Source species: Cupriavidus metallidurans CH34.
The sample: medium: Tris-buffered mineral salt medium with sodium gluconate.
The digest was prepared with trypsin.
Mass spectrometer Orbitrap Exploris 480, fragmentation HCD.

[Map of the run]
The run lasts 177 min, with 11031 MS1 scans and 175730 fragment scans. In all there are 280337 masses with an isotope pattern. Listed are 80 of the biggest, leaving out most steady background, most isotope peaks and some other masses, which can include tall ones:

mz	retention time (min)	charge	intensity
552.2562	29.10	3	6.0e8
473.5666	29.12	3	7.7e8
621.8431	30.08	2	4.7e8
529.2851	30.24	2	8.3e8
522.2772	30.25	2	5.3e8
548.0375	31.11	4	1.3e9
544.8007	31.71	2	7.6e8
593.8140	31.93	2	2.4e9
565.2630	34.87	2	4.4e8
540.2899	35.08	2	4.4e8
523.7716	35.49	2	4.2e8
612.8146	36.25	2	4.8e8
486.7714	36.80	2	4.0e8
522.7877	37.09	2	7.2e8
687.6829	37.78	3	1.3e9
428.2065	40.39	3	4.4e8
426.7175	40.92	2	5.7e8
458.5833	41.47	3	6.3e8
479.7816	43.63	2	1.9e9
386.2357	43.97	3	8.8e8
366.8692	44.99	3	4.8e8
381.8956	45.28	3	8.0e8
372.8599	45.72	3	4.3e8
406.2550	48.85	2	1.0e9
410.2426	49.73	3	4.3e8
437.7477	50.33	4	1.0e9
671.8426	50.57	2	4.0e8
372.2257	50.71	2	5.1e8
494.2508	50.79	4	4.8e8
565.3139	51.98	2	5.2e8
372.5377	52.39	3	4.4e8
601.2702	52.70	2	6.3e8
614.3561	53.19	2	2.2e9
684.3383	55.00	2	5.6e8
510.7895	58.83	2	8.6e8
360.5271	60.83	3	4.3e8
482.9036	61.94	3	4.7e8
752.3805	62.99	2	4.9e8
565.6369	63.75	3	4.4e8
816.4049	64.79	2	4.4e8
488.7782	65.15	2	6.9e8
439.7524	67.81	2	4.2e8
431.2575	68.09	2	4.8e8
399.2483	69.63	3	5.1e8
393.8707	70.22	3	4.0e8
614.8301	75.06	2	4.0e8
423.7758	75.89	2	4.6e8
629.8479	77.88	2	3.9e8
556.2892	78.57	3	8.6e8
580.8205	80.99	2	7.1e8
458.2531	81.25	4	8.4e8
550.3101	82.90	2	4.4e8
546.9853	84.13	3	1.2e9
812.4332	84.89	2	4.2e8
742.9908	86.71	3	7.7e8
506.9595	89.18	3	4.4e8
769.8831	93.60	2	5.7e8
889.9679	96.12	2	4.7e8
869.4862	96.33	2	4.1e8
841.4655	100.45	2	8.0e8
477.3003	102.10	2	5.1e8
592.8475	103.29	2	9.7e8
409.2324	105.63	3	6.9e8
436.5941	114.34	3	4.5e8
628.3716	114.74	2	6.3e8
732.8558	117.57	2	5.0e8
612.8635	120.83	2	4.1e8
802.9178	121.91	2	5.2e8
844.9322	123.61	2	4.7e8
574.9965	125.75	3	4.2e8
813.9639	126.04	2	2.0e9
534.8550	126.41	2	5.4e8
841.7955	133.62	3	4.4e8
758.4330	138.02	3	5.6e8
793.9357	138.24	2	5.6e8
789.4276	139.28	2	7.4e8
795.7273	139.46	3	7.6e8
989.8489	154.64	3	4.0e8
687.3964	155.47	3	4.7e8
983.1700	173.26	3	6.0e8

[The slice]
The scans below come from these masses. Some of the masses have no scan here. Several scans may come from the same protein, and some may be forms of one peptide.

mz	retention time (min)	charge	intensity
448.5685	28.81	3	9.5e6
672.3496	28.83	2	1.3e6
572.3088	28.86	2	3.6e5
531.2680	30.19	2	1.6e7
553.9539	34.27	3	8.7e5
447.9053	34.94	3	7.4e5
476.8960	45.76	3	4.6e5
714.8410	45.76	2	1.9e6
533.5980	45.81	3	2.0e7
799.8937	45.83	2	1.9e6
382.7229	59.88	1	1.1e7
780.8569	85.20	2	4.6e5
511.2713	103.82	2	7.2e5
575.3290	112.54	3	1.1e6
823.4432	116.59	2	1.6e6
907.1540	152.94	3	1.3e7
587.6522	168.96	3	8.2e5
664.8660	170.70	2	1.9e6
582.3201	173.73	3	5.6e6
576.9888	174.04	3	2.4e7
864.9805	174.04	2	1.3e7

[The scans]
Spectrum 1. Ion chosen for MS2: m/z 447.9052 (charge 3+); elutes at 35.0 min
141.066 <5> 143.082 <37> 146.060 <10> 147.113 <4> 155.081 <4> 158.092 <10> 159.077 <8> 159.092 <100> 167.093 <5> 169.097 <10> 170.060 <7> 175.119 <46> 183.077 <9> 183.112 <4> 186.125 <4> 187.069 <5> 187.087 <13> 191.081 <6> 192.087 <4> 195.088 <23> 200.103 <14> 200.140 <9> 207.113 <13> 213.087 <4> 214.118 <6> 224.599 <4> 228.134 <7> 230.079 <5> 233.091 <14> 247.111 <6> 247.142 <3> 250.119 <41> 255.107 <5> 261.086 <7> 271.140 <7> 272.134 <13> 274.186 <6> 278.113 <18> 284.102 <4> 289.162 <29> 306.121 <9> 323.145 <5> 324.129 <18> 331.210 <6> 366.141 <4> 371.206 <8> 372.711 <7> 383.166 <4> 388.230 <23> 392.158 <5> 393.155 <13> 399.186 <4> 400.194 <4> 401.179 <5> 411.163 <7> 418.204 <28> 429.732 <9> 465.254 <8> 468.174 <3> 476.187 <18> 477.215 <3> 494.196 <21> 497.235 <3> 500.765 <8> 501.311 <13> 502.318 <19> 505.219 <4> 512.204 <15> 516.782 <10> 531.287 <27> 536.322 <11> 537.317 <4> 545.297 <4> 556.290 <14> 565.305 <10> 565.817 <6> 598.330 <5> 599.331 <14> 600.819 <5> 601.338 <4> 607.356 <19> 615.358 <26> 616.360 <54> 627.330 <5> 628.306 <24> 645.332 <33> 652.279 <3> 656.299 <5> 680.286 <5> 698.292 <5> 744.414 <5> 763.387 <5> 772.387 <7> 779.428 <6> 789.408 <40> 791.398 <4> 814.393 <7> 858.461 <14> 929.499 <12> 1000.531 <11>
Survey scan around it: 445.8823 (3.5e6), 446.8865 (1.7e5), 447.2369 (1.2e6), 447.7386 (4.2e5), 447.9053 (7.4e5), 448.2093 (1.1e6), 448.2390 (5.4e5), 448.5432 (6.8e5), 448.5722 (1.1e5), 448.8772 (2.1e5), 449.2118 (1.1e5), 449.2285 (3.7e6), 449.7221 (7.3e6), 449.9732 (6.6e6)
Rank 1: AAAQAAGGHATLFR - 99%
Ions assigned:
175.119: y1 +R
536.322: y4 +TLF
607.356: y5 +A
744.414: y6 +H
372.711: y6(2+)
858.461: y8 +GG
429.732: y8(2+)
929.499: y9 +A
465.254: y9(2+)
1000.531: y10 +A
500.765: y10(2+)
143.082: b2 +AA
214.118: b3 +A
158.092: y1-NH3
556.290: y11-NH3(2+)
186.125: a3
Likely also present: HGESTWNLENR (3+), giving b2 195.088, y2 289.162, b3 324.129, b4 411.163, y3 418.204, y4 531.287, y5 645.332, b6 698.292

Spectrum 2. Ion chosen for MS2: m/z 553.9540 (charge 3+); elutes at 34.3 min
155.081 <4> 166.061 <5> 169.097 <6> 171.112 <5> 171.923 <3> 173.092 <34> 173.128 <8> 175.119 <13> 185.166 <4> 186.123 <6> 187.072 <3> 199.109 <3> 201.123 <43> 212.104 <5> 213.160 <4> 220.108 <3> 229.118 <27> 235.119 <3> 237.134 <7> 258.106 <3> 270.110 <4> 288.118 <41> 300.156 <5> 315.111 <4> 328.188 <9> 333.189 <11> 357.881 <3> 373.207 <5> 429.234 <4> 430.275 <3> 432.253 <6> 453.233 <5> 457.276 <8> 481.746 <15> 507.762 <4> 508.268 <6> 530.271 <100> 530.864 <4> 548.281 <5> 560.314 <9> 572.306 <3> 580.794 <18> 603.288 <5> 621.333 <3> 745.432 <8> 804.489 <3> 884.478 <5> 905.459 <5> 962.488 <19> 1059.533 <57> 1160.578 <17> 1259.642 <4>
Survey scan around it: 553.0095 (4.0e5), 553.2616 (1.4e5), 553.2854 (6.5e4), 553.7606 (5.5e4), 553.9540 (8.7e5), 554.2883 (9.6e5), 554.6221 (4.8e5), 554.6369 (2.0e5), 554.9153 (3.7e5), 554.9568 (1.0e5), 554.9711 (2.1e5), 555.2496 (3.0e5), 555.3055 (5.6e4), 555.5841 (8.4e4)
Rank 1: TADIVTPGC[+57.0215]K[+57.0215]QVGTR - 90%
Ions assigned:
175.119: y1 +R
333.189: y3 +GT
432.253: y4 +V
560.314: y5 +Q
745.432: y6 +K[+57.0215]
905.459: y7 +C[+57.0215]
453.233: y7(2+)
962.488: y8 +G
481.746: y8(2+)
1059.533: y9 +P
530.271: y9(2+)
1160.578: y10 +T
580.794: y10(2+)
1259.642: y11 +V
173.092: b2 +TA
288.118: b3 +D
621.333: y11-H2O(2+)
155.081: b2-H2O
270.110: b3-H2O
548.281: prec-NH3(3+)
171.112: int TP-CO
173.128: int VT-CO
185.166: int IV-CO
187.072: int AD
199.109: int TP
201.123: int VT
213.160: int IV
229.118: int DI
300.156: int ADI
315.111: int PGC[+57.0215]
328.188: int DIV
429.234: int DIVT

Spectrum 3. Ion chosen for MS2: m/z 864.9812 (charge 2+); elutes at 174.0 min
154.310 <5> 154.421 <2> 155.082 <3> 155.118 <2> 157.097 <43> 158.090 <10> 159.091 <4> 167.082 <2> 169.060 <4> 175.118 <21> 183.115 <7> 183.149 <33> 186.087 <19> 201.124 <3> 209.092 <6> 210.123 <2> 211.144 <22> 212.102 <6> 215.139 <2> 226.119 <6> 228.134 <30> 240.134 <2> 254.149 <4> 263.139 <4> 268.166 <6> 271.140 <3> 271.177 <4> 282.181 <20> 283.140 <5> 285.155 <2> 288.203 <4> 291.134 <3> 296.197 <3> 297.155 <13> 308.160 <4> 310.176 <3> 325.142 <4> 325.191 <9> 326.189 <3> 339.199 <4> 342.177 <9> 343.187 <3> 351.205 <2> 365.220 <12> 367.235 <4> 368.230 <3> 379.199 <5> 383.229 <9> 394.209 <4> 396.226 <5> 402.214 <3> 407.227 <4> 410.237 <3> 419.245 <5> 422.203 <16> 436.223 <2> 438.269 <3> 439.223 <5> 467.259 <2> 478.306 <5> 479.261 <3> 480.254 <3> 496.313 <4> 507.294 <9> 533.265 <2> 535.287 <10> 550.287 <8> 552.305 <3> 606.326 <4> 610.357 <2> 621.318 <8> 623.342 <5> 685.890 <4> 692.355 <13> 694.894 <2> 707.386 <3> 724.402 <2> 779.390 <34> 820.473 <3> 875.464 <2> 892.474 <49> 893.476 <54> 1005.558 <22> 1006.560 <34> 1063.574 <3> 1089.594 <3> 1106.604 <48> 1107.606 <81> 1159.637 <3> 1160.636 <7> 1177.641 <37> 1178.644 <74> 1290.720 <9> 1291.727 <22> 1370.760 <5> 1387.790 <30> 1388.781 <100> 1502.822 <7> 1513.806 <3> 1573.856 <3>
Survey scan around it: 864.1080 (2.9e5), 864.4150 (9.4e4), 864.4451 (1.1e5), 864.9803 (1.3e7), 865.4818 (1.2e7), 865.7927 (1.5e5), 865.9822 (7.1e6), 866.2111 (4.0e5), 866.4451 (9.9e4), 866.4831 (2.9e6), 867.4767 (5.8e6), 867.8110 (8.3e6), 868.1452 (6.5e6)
Rank 1: GVANPLATILSAAMMLR - 99%
Ions assigned:
175.118: y1 +R
288.203: y2 +L
419.245: y3 +M
550.287: y4 +M
621.318: y5 +A
692.355: y6 +A
779.390: y7 +S
892.474: y8 +L
1005.558: y9 +I
1106.604: y10 +T
1177.641: y11 +A
1290.720: y12 +L
1387.790: y13 +P
157.097: b2 +GV
228.134: b3 +A
342.177: b4 +N
439.223: b5 +P
552.305: b6 +L
623.342: b7 +A
724.402: b8 +T
158.090: y1-NH3
271.177: y2-NH3
402.214: y3-NH3
533.265: y4-NH3
1089.594: y10-NH3
1159.637: y11-H2O
1370.760: y13-NH3
685.890: y13-NH3(2+)
210.123: b3-H2O
422.203: b5-NH3
535.287: b6-NH3
606.326: b7-NH3
183.149: int PL-CO
186.087: int AN
201.124: int LS
211.144: int PL
212.102: int NP
215.139: int TI
282.181: int PLA
283.140: int ANP
285.155: int VAN
383.229: int PLAT
396.226: int ANPL
496.313: int PLATI
893.476: y8+i

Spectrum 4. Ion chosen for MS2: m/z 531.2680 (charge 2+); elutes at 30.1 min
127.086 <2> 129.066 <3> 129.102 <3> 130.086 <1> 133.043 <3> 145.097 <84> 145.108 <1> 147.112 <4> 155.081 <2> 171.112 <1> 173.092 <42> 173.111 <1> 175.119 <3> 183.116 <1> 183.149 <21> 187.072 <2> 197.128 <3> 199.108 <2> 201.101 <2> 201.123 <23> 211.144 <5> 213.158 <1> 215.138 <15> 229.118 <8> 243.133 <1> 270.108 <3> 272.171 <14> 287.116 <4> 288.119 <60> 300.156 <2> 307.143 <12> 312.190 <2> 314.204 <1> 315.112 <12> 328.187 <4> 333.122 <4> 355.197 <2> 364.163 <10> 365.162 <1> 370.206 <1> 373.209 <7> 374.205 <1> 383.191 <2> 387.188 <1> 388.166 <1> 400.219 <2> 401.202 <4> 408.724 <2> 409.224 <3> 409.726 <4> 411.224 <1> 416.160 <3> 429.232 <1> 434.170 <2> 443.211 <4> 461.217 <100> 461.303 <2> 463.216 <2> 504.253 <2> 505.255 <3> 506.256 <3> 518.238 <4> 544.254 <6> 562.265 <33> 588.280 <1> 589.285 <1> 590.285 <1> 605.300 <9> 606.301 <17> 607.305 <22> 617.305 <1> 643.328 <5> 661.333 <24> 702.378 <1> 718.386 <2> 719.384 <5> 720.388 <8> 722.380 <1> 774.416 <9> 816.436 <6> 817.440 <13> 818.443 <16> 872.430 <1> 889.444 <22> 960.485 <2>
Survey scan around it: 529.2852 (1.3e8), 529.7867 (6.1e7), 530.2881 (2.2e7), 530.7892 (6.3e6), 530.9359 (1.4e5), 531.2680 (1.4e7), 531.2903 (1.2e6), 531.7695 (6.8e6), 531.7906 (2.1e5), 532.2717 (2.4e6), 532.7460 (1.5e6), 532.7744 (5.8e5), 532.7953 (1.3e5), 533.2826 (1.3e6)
Relative to scan 2, the neutral mass is about 598.32 Da lighter. Shared peaks include scan 2's b2 and b3. Moved by the same mass: scan 2's y6 to 147.112 (y1 here), y7 to 307.143 (y2 here), y8 to 364.163 (y3 here), y9 to 461.217 (y4 here), y10 to 562.265 (y5 here).
Rank 1: TADIVTPGC[+57.0215]K - 99%
Ions assigned:
147.112: y1 +K
307.143: y2 +C[+57.0215]
364.163: y3 +G
461.217: y4 +P
562.265: y5 +T
661.333: y6 +V
774.416: y7 +I
889.444: y8 +D
960.485: y9 +A
173.092: b2 +TA
288.119: b3 +D
401.202: b4 +I
129.102: y1-H2O
130.086: y1-NH3
544.254: y5-H2O
643.328: y6-H2O
155.081: b2-H2O
270.108: b3-H2O
383.191: b4-H2O
145.097: a2
373.209: a4
171.112: int TP-CO
187.072: int AD
199.108: int TP
201.123: int VT
213.158: int IV
229.118: int DI
300.156: int ADI
315.112: int PGC[+57.0215]
328.187: int DIV
355.197: int VTPG
416.160: int TPGC[+57.0215]
429.232: int DIVT
133.043: imm. C(cam)

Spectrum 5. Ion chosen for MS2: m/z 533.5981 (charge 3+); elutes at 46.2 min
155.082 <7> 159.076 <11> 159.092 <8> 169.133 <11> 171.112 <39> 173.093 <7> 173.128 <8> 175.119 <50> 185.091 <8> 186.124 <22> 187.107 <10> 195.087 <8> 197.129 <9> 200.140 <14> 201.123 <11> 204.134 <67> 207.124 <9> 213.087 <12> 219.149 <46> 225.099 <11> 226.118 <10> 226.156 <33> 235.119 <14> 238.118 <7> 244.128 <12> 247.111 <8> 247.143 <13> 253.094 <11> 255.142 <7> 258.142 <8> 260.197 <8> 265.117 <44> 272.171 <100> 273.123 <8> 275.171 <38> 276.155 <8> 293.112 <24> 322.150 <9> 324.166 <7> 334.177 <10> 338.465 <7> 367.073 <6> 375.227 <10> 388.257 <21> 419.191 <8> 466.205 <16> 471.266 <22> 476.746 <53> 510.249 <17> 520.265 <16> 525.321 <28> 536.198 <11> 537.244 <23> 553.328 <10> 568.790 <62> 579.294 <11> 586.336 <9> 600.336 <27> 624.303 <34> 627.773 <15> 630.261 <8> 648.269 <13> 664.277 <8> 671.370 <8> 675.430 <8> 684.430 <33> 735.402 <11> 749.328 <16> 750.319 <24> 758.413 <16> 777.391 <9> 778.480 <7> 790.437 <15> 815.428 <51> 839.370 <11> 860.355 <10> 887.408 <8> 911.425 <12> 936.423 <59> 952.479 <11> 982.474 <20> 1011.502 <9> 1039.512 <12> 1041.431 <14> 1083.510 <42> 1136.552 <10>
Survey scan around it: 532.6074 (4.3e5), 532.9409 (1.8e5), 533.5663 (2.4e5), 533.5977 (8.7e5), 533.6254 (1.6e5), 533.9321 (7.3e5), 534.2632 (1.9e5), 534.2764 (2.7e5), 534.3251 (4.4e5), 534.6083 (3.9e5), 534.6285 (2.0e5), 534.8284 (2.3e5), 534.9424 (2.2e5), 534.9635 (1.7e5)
Rank 1: GLYEPSHGSAPDIAGK - 99%
Ions assigned:
204.134: y2 +GK
275.171: y3 +A
388.257: y4 +I
600.336: y6 +PD
671.370: y7 +A
758.413: y8 +S
815.428: y9 +G
952.479: y10 +H
476.746: y10(2+)
1039.512: y11 +S
520.265: y11(2+)
1136.552: y12 +P
568.790: y12(2+)
171.112: b2 +GL
334.177: b3 +Y
186.124: y2-H2O
187.107: y2-NH3
258.142: y3-NH3
624.303: y13-H2O(2+)
322.150: int PSH
466.205: int PSHGS
537.244: int PSHGSA

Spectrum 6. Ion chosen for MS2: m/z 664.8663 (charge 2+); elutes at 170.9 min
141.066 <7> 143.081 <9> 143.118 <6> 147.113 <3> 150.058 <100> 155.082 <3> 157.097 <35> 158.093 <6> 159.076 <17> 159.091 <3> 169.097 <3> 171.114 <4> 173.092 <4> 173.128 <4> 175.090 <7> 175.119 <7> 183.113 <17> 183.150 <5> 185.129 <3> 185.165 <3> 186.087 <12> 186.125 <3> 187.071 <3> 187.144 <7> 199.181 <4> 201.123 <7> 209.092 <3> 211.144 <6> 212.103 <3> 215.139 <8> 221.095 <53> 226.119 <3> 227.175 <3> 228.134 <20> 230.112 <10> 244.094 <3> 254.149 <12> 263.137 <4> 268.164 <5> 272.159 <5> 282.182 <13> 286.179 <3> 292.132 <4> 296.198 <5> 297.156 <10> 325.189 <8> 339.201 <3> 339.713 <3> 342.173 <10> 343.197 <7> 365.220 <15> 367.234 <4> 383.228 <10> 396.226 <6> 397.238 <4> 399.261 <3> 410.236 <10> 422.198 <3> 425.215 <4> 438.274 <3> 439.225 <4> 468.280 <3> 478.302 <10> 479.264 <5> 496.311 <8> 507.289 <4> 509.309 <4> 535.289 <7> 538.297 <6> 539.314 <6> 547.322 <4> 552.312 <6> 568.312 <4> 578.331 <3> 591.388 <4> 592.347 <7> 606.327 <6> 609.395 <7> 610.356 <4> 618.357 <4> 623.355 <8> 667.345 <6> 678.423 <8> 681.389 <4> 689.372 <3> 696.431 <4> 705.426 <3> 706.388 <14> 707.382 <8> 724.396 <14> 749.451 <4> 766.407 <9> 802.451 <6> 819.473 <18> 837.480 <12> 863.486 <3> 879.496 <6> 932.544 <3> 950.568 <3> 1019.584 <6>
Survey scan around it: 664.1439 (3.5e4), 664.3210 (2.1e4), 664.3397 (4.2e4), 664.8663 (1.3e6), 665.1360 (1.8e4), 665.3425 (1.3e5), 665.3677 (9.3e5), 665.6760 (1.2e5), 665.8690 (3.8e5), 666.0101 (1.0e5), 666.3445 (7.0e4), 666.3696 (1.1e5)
Against scan 3, this peptide measures about 400.23 Da lighter. The peaks in common include scan 3's b2, b3, b4, b5, b6, b7 and b8. Moved by the same mass: that scan's y4 to 150.058 (y1 here), y5 to 221.095 (y2 here), y6 to 292.132 (y3 here), y10 to 706.388 (y7 here).
Rank 1: GVANPLATILSAAM - 99%
Ions assigned:
150.058: y1 +M
221.095: y2 +A
292.132: y3 +A
706.388: y7
157.097: b2 +GV
228.134: b3 +A
342.173: b4 +N
439.225: b5 +P
552.312: b6 +L
623.355: b7 +A
724.396: b8 +T
837.480: b9 +I
950.568: b10 +L
422.198: b5-NH3
535.289: b6-NH3
606.327: b7-NH3
819.473: b9-H2O
932.544: b10-H2O
1019.584: b11-H2O
141.066: int SA-H2O
143.081: int AA
143.118: int VA-CO
155.082: int AT-H2O
158.093: int AN-CO
159.076: int SA
171.114: int VA
173.092: int AT
173.128: int LS-CO
183.113: int LS-H2O
183.150: int PL-CO
185.129: int LA
186.087: int AN
187.144: int TI-CO
199.181: int IL-CO
201.123: int LS
211.144: int PL
212.103: int NP
215.139: int TI
227.175: int IL
230.112: int SAA
254.149: int LSA-H2O
272.159: int LSA
282.182: int PLA
325.189: int NPL
343.197: int LSAA
383.228: int PLAT
396.226: int ANPL
399.261: int LATI
496.311: int PLATI
609.395: int PLATIL

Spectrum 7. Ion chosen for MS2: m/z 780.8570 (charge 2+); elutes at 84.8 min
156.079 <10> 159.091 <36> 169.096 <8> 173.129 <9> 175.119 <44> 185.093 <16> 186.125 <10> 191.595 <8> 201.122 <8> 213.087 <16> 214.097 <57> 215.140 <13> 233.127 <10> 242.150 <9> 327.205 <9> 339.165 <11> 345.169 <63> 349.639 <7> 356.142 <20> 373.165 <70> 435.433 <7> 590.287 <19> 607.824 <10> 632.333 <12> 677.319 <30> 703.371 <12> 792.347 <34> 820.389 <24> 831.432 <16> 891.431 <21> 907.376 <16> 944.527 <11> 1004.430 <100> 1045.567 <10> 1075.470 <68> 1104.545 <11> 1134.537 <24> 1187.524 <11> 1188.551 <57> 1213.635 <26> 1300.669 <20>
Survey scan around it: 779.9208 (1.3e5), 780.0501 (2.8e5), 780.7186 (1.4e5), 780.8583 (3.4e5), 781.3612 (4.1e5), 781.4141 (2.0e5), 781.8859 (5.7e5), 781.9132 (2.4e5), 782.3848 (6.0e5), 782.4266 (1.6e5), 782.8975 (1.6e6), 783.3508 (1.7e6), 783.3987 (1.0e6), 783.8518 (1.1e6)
Rank 1: WWIAPDDSAASADR - 99%
Ions assigned:
175.119: y1 +R
590.287: y6
677.319: y7 +S
339.165: y7(2+)
792.347: y8 +D
907.376: y9 +D
1004.430: y10 +P
1075.470: y11 +A
1188.551: y12 +I
373.165: b2 +WW
345.169: a2
169.096: int AP
185.093: int PD-CO
213.087: int PD
159.091: imm. W

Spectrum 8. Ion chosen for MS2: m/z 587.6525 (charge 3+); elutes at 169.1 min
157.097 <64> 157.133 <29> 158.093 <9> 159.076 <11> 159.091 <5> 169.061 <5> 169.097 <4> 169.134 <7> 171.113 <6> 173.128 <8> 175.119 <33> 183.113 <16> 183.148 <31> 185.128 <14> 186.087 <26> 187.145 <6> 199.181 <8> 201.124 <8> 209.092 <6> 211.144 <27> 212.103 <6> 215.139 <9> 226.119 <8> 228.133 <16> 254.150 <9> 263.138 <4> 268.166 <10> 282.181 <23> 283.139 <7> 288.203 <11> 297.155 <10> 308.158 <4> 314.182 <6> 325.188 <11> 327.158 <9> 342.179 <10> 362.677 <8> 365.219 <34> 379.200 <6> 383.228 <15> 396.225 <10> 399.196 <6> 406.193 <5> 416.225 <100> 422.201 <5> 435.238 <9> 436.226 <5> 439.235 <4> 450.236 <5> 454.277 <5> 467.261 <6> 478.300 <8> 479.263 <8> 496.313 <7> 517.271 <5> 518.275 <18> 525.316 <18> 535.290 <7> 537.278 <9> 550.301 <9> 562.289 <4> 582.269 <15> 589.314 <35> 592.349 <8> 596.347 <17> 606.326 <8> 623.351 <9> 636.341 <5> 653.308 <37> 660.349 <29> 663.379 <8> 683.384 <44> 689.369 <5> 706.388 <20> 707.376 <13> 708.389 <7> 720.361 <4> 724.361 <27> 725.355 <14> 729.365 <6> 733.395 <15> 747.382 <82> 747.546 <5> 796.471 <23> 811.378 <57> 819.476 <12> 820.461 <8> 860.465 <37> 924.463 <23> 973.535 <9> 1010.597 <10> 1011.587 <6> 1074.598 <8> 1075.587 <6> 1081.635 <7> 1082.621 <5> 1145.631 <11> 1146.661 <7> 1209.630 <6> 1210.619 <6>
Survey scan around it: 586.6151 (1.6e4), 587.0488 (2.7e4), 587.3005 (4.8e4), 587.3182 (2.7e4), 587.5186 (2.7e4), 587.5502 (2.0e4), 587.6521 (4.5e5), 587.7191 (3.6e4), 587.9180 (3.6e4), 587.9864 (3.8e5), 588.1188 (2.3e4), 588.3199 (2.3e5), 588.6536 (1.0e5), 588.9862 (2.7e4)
Relative to scan 3, the neutral mass is about 31.99 Da heavier. Recurring here: that scan's b2, b3, b4, b7, y1 and y2. Shifted by that mass: scan 3's y4 to 582.269, y5 to 653.308, y7 to 811.378, y8 to 924.463, y11 to 1209.630.
Rank 1: GVANPLATILSAAM[+15.9949]M[+15.9949]LR - 99%
Ions assigned:
175.119: y1 +R
288.203: y2 +L
435.238: y3 +M[+15.9949]
582.269: y4 +M[+15.9949]
653.308: y5 +A
327.158: y5(2+)
362.677: y6(2+) +A
811.378: y7 +S
406.193: y7(2+)
924.463: y8 +L
1209.630: y11 +ATI
157.097: b2 +GV
228.133: b3 +A
342.179: b4 +N
439.235: b5 +P
623.351: b7 +LA
158.093: y1-NH3
518.275: y4-CH4SO
589.314: y5-CH4SO
660.349: y6-CH4SO
747.382: y7-CH4SO
860.465: y8-CH4SO
1074.598: y10-CH4SO
1145.631: y11-CH4SO
422.201: b5-NH3
535.290: b6-NH3
606.326: b7-NH3
706.388: b8-H2O
707.376: b8-NH3
819.476: b9-H2O
820.461: b9-NH3
314.182: a4
282.181: int PLA
283.139: int ANP
325.188: int NPL
383.228: int PLAT
396.225: int ANPL
496.313: int PLATI

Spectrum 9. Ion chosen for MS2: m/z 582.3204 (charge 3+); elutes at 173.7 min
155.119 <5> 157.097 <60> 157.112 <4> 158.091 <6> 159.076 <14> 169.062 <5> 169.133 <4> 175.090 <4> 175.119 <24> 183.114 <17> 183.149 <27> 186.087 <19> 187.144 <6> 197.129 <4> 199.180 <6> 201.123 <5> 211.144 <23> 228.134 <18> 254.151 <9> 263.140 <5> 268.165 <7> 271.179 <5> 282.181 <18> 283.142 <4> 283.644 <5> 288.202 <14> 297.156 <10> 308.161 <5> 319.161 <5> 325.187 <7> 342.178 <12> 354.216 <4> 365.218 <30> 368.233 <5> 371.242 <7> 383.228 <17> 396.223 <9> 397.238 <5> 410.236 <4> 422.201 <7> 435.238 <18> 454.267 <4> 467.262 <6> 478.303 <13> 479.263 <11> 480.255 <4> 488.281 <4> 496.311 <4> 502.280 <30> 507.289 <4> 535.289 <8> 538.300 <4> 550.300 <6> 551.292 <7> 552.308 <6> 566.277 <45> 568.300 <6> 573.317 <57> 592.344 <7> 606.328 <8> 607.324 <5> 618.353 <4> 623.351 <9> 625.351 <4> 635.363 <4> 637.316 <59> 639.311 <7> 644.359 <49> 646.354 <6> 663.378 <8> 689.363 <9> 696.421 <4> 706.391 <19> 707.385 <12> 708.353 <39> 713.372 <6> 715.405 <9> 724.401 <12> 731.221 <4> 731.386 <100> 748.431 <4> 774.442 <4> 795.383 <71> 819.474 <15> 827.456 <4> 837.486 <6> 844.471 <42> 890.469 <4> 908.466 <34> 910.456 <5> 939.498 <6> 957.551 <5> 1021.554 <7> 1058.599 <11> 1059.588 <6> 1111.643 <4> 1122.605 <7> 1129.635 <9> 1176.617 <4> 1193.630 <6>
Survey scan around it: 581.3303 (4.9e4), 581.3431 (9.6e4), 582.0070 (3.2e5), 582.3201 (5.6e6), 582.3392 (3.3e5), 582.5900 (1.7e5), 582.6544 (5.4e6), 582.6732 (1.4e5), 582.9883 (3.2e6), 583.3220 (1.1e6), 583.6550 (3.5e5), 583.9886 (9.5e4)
Relative to scan 8, this peptide measures about 16.00 Da lighter. Recurring here: scan 8's b2, b3, b4, b7, y1, y2 and y3. Moved by the same mass, divided by the ion's charge: that scan's y4 to 566.277, y5 to 637.316, y5(2+) to 319.161, y7 to 795.383, y8 to 908.466.
Rank 1: GVANPLATILSAAMM[+15.9949]LR - 95%
Ions assigned:
175.119: y1 +R
288.202: y2 +L
435.238: y3 +M[+15.9949]
566.277: y4 +M
283.644: y4(2+)
637.316: y5 +A
319.161: y5(2+)
708.353: y6 +A
795.383: y7 +S
908.466: y8 +L
1021.554: y9 +I
1122.605: y10 +T
1193.630: y11 +A
844.471: y16(2+)
157.097: b2 +GV
228.134: b3 +A
342.178: b4 +N
552.308: b6 +PL
623.351: b7 +A
724.401: b8 +T
837.486: b9 +I
158.091: y1-NH3
271.179: y2-NH3
371.242: y3-CH4SO
573.317: y5-CH4SO
644.359: y6-CH4SO
731.386: y7-CH4SO
890.469: y8-H2O
957.551: y9-CH4SO
502.280: y9-H2O(2+)
1058.599: y10-CH4SO
1129.635: y11-CH4SO
1176.617: y11-NH3
422.201: b5-NH3
535.289: b6-NH3
606.328: b7-NH3
706.391: b8-H2O
819.474: b9-H2O
159.076: int SA
183.114: int LS-H2O
183.149: int PL-CO
186.087: int AN
201.123: int LS
211.144: int PL
282.181: int PLA
283.142: int ANP
325.187: int NPL
383.228: int PLAT
396.223: int ANPL
496.311: int PLATI

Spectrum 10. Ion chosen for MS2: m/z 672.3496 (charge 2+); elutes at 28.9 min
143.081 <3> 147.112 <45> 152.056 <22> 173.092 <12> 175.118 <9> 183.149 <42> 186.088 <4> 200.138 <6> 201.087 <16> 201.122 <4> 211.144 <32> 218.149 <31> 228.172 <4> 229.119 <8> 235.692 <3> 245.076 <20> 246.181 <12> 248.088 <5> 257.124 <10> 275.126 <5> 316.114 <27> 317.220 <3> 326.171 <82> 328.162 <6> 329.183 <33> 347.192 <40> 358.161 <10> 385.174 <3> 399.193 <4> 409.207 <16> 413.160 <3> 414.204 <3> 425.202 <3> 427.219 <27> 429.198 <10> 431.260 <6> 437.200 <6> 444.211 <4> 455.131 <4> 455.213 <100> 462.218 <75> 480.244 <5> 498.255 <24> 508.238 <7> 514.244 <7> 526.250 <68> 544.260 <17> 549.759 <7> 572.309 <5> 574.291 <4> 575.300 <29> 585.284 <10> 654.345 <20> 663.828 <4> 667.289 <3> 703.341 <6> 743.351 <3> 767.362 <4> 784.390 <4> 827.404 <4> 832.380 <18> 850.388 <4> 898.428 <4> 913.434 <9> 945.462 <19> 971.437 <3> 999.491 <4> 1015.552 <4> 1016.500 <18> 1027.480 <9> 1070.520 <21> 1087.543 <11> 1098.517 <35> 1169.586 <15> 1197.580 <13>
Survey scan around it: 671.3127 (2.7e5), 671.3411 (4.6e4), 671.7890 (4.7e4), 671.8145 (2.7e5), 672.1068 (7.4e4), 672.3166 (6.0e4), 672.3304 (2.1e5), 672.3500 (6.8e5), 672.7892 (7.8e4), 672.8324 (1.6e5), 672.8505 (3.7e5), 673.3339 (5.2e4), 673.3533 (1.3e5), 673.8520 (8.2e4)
Rank 1: AEQADRIENAVK - 98%
Ions assigned:
147.112: y1 +K
246.181: y2 +V
317.220: y3 +A
431.260: y4 +N
1015.552: y9
572.309: y10(2+) +Q
201.087: b2 +AE
784.390: b7
913.434: b8 +E
1027.480: b9 +N
514.244: b9(2+)
1098.517: b10 +A
549.759: b10(2+)
1197.580: b11 +V
228.172: y2-H2O
767.362: b7-NH3
173.092: a2
999.491: a9
1070.520: a10
1169.586: a11
663.828: prec-NH3(2+)
Likely also present: AGQAALEEQAAER (2+), giving y1 175.118, b3 257.124, b4 328.162, y5 574.291, y7 832.380, b9 898.428, y8 945.462, y9 1016.500, y10 1087.543

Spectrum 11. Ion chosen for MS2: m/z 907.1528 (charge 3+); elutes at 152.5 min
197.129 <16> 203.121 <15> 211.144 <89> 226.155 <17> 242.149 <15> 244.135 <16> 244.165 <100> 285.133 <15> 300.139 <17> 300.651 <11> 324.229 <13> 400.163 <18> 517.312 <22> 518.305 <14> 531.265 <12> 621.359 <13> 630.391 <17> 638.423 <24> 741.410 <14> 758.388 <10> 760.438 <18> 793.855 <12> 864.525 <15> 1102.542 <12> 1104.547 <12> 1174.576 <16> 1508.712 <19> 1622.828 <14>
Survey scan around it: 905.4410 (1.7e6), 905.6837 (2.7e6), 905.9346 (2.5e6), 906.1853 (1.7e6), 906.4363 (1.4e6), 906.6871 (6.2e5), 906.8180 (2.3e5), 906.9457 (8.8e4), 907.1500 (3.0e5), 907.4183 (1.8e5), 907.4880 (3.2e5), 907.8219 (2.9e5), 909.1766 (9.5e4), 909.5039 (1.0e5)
Rank 1: no reliable match

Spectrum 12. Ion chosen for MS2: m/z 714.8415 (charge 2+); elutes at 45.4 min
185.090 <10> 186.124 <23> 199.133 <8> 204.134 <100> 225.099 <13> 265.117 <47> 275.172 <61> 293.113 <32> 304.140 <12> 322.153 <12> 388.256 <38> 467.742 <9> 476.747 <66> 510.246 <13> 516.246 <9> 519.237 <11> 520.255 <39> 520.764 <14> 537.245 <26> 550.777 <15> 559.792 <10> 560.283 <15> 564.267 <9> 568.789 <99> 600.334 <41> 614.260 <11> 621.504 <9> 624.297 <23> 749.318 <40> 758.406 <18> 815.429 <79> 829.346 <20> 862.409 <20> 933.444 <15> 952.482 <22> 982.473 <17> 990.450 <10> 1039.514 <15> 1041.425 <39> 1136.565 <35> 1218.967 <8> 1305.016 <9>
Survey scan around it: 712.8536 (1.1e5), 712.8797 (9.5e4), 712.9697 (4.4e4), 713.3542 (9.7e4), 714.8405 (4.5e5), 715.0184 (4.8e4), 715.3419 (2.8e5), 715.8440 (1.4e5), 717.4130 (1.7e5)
Compared with scan 5, the neutral mass is about 170.10 Da lighter. Shared peaks include scan 5's y8, y9, y10, y10(2+), y11, y11(2+), y12 and y12(2+).
Rank 1: YEPSHGSAPDIAGK - 99%
Ions assigned:
204.134: y2 +GK
275.172: y3 +A
388.256: y4 +I
600.334: y6 +PD
758.406: y8 +SA
815.429: y9 +G
952.482: y10 +H
476.747: y10(2+)
1039.514: y11 +S
520.255: y11(2+)
1136.565: y12 +P
568.789: y12(2+)
293.113: b2 +YE
614.260: b5 +PSH
829.346: b8 +GSA
1041.425: b10 +PD
186.124: y2-H2O
467.742: y10-H2O(2+)
559.792: y12-H2O(2+)
560.283: y12-NH3(2+)
624.297: y13-H2O(2+)
265.117: a2
185.090: int PS
225.099: int SH
304.140: int PSH-H2O
322.153: int PSH
537.245: int PSHGSA

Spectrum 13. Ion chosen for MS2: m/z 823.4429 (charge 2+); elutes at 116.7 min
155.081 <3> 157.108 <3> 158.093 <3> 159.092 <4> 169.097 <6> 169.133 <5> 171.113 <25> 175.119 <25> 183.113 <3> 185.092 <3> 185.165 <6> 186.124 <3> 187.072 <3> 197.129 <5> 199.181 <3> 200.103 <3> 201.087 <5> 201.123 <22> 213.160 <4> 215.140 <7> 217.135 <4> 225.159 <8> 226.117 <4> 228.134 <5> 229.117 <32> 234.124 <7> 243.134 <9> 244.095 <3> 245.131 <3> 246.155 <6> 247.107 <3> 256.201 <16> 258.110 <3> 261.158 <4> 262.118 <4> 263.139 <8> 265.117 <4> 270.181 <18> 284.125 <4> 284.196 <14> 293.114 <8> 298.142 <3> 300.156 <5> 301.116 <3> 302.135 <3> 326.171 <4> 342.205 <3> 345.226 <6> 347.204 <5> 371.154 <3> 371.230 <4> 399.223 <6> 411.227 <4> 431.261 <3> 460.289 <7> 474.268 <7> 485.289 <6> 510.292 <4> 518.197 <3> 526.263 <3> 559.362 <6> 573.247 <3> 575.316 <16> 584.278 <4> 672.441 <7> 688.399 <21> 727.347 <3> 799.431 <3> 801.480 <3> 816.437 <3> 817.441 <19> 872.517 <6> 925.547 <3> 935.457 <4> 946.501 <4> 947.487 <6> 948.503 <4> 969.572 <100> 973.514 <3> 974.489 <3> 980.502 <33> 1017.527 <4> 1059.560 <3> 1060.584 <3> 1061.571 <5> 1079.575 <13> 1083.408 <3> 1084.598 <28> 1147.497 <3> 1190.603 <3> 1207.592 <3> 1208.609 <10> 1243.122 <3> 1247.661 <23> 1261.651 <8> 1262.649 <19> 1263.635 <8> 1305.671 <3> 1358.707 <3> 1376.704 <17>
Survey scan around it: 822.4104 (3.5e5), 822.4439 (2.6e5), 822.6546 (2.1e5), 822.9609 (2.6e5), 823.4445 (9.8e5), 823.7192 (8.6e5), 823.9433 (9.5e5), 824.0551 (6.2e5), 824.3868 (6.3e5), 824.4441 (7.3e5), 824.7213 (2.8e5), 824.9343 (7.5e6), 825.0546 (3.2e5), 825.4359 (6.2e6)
Rank 1: GIVEYDPAELVITAR - 99%
Ions assigned:
175.119: y1 +R
246.155: y2 +A
347.204: y3 +T
460.289: y4 +I
559.362: y5 +V
672.441: y6 +L
801.480: y7 +E
872.517: y8 +A
969.572: y9 +P
485.289: y9(2+)
1084.598: y10 +D
1247.661: y11 +Y
1376.704: y12 +E
171.113: b2 +GI
270.181: b3 +V
399.223: b4 +E
157.108: y1-H2O
158.093: y1-NH3
1358.707: y12-H2O
371.230: a4
284.125: int DPA
298.142: int PAE
411.227: int PAEL
510.292: int PAELV

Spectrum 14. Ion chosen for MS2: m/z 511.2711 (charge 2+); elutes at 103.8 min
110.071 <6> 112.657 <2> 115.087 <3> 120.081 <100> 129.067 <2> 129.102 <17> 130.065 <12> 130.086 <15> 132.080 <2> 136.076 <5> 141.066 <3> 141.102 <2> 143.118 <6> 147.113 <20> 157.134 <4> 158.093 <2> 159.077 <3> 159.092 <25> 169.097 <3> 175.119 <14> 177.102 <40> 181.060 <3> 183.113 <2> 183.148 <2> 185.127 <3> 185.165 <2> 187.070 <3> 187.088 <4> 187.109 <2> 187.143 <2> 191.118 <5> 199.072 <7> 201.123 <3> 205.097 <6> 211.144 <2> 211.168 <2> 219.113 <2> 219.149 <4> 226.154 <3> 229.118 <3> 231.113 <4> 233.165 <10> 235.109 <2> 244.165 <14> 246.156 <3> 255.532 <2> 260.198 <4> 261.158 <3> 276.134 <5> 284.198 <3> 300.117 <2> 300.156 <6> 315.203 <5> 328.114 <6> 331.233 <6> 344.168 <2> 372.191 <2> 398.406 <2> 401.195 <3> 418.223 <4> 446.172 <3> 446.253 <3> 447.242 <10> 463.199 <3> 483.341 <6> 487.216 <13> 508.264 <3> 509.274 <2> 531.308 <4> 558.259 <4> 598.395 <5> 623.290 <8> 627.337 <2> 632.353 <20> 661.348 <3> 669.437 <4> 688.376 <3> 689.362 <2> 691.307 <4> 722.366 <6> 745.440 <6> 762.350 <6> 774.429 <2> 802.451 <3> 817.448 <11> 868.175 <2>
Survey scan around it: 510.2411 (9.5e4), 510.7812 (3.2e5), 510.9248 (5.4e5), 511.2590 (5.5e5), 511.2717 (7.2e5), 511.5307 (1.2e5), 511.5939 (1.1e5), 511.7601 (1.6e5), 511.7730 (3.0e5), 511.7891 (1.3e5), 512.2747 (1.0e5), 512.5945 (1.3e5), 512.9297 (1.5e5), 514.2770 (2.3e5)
Rank 1: unidentified

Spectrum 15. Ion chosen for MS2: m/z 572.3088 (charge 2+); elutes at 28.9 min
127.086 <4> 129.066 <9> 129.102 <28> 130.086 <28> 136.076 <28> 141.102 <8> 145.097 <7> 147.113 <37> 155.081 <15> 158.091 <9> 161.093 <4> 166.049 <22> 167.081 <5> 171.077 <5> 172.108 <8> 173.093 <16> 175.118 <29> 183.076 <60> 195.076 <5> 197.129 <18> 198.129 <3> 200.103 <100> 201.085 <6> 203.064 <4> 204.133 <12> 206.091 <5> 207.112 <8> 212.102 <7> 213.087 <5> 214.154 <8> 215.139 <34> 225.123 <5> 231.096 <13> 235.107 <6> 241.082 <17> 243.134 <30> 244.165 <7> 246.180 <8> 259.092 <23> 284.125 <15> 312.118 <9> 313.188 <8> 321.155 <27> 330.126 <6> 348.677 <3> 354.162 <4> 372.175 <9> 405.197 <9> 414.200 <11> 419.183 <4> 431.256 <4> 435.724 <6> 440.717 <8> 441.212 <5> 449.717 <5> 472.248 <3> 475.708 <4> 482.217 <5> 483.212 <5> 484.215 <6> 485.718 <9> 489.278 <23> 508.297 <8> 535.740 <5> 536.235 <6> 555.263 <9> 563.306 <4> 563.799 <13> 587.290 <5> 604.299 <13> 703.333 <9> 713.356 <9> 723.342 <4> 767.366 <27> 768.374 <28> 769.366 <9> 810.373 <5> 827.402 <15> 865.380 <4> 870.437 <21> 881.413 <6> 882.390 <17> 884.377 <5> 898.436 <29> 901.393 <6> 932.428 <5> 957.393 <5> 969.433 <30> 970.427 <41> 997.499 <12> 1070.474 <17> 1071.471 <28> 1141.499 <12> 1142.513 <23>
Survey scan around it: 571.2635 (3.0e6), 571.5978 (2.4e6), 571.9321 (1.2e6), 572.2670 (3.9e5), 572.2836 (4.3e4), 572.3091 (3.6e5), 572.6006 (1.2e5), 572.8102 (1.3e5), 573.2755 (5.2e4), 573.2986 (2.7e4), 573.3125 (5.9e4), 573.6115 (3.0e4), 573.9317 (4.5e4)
Against scan 10, this peptide measures about 200.08 Da lighter. The peaks in common include that scan's y1, y2 and y4. Moved by the same mass, divided by the ion's charge: scan 10's b8 to 713.356 (b6 here), b9 to 827.402 (b7 here), b9(2+) to 414.200 (b7(2+) here), b10 to 898.436 (b8 here), b10(2+) to 449.717 (b8(2+) here).
Rank 1: QADRIENAVK - 95%
Ions assigned:
147.113: y1 +K
246.180: y2 +V
431.256: y4 +NA
200.103: b2 +QA
713.356: b6
827.402: b7 +N
414.200: b7(2+)
898.436: b8 +A
449.717: b8(2+)
997.499: b9 +V
129.102: y1-H2O
130.086: y1-NH3
183.076: b2-NH3
810.373: b7-NH3
405.197: b7-H2O(2+)
881.413: b8-NH3
440.717: b8-H2O(2+)
441.212: b8-NH3(2+)
172.108: a2
870.437: a8
563.306: prec-H2O(2+)
563.799: prec-NH3(2+)

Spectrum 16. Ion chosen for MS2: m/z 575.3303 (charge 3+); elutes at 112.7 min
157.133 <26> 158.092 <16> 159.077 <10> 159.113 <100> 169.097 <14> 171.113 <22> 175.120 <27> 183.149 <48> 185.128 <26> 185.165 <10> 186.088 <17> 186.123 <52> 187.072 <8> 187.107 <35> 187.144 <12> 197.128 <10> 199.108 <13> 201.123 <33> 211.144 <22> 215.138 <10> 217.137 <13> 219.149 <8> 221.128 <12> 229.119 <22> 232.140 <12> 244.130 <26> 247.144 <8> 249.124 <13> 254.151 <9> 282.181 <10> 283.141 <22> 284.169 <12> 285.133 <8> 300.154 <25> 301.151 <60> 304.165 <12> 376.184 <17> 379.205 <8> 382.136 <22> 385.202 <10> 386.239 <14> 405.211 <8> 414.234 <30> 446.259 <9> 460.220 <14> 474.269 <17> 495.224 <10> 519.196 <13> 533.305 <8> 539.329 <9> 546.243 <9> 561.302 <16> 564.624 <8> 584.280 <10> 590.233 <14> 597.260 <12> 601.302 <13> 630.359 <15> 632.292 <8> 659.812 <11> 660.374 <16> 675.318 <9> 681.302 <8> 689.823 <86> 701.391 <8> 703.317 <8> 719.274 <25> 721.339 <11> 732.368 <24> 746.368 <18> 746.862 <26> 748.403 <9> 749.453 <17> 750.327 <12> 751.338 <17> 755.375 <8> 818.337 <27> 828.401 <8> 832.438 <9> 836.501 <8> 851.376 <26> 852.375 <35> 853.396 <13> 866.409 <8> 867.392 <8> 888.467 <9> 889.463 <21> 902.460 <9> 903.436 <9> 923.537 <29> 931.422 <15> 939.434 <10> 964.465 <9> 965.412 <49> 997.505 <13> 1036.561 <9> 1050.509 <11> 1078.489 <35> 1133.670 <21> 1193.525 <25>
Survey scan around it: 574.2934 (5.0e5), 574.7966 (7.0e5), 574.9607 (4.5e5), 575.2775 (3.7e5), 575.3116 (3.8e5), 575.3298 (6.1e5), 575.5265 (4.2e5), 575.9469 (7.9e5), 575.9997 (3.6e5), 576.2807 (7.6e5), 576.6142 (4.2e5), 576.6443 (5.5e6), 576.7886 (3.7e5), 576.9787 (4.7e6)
Rank 1: SVGVFTPLSSPLAAIHK - 99%
Ions assigned:
284.169: y2 +HK
539.329: y5 +AAI
749.453: y7 +PL
836.501: y8 +S
923.537: y9 +S
1133.670: y11 +PL
187.107: b2 +SV
244.130: b3 +G
888.467: b9
169.097: b2-H2O
159.113: a2

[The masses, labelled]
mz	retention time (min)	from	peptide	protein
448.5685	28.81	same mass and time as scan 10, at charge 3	AEQADRIENAVK	leuB
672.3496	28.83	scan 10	AEQADRIENAVK	leuB
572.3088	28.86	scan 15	QADRIENAVK	leuB
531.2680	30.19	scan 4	TADIVTPGC[+57.0215]K	leuB
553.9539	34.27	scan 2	TADIVTPGC[+57.0215]K[+57.0215]QVGTR	leuB
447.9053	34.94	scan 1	AAAQAAGGHATLFR	glcE
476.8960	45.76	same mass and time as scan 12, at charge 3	YEPSHGSAPDIAGK	leuB
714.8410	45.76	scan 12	YEPSHGSAPDIAGK	leuB
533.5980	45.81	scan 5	GLYEPSHGSAPDIAGK	leuB
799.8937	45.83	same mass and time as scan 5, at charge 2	GLYEPSHGSAPDIAGK	leuB
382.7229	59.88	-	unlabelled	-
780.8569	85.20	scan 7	WWIAPDDSAASADR	glcE
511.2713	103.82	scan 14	unlabelled	-
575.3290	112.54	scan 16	SVGVFTPLSSPLAAIHK	glcE
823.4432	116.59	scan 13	GIVEYDPAELVITAR	glcE
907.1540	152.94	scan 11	unlabelled	-
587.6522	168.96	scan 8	GVANPLATILSAAM[+15.9949]M[+15.9949]LR	leuB
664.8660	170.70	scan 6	GVANPLATILSAAM	leuB
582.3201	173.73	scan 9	GVANPLATILSAAMM[+15.9949]LR	leuB
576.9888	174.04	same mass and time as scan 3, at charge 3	GVANPLATILSAAMMLR	leuB
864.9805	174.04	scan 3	GVANPLATILSAAMMLR	leuB

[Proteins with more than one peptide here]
- Scans 1, 7, 13 and 16: 4 peptides of Glycolate oxidase FAD binding subunit (glcE, Q1LJ75). These scans cover residues 49-63, 296-309, 312-325 and 330-346 of its 367 residues.
- Scans 2, 3, 4, 5, 6, 8, 9, 10, 12 and 15: 8 peptides of 3-isopropylmalate dehydrogenase (leuB, Q1LKH7). These scans cover residues 273-305, 311-322 and 331-345 of its 355 residues.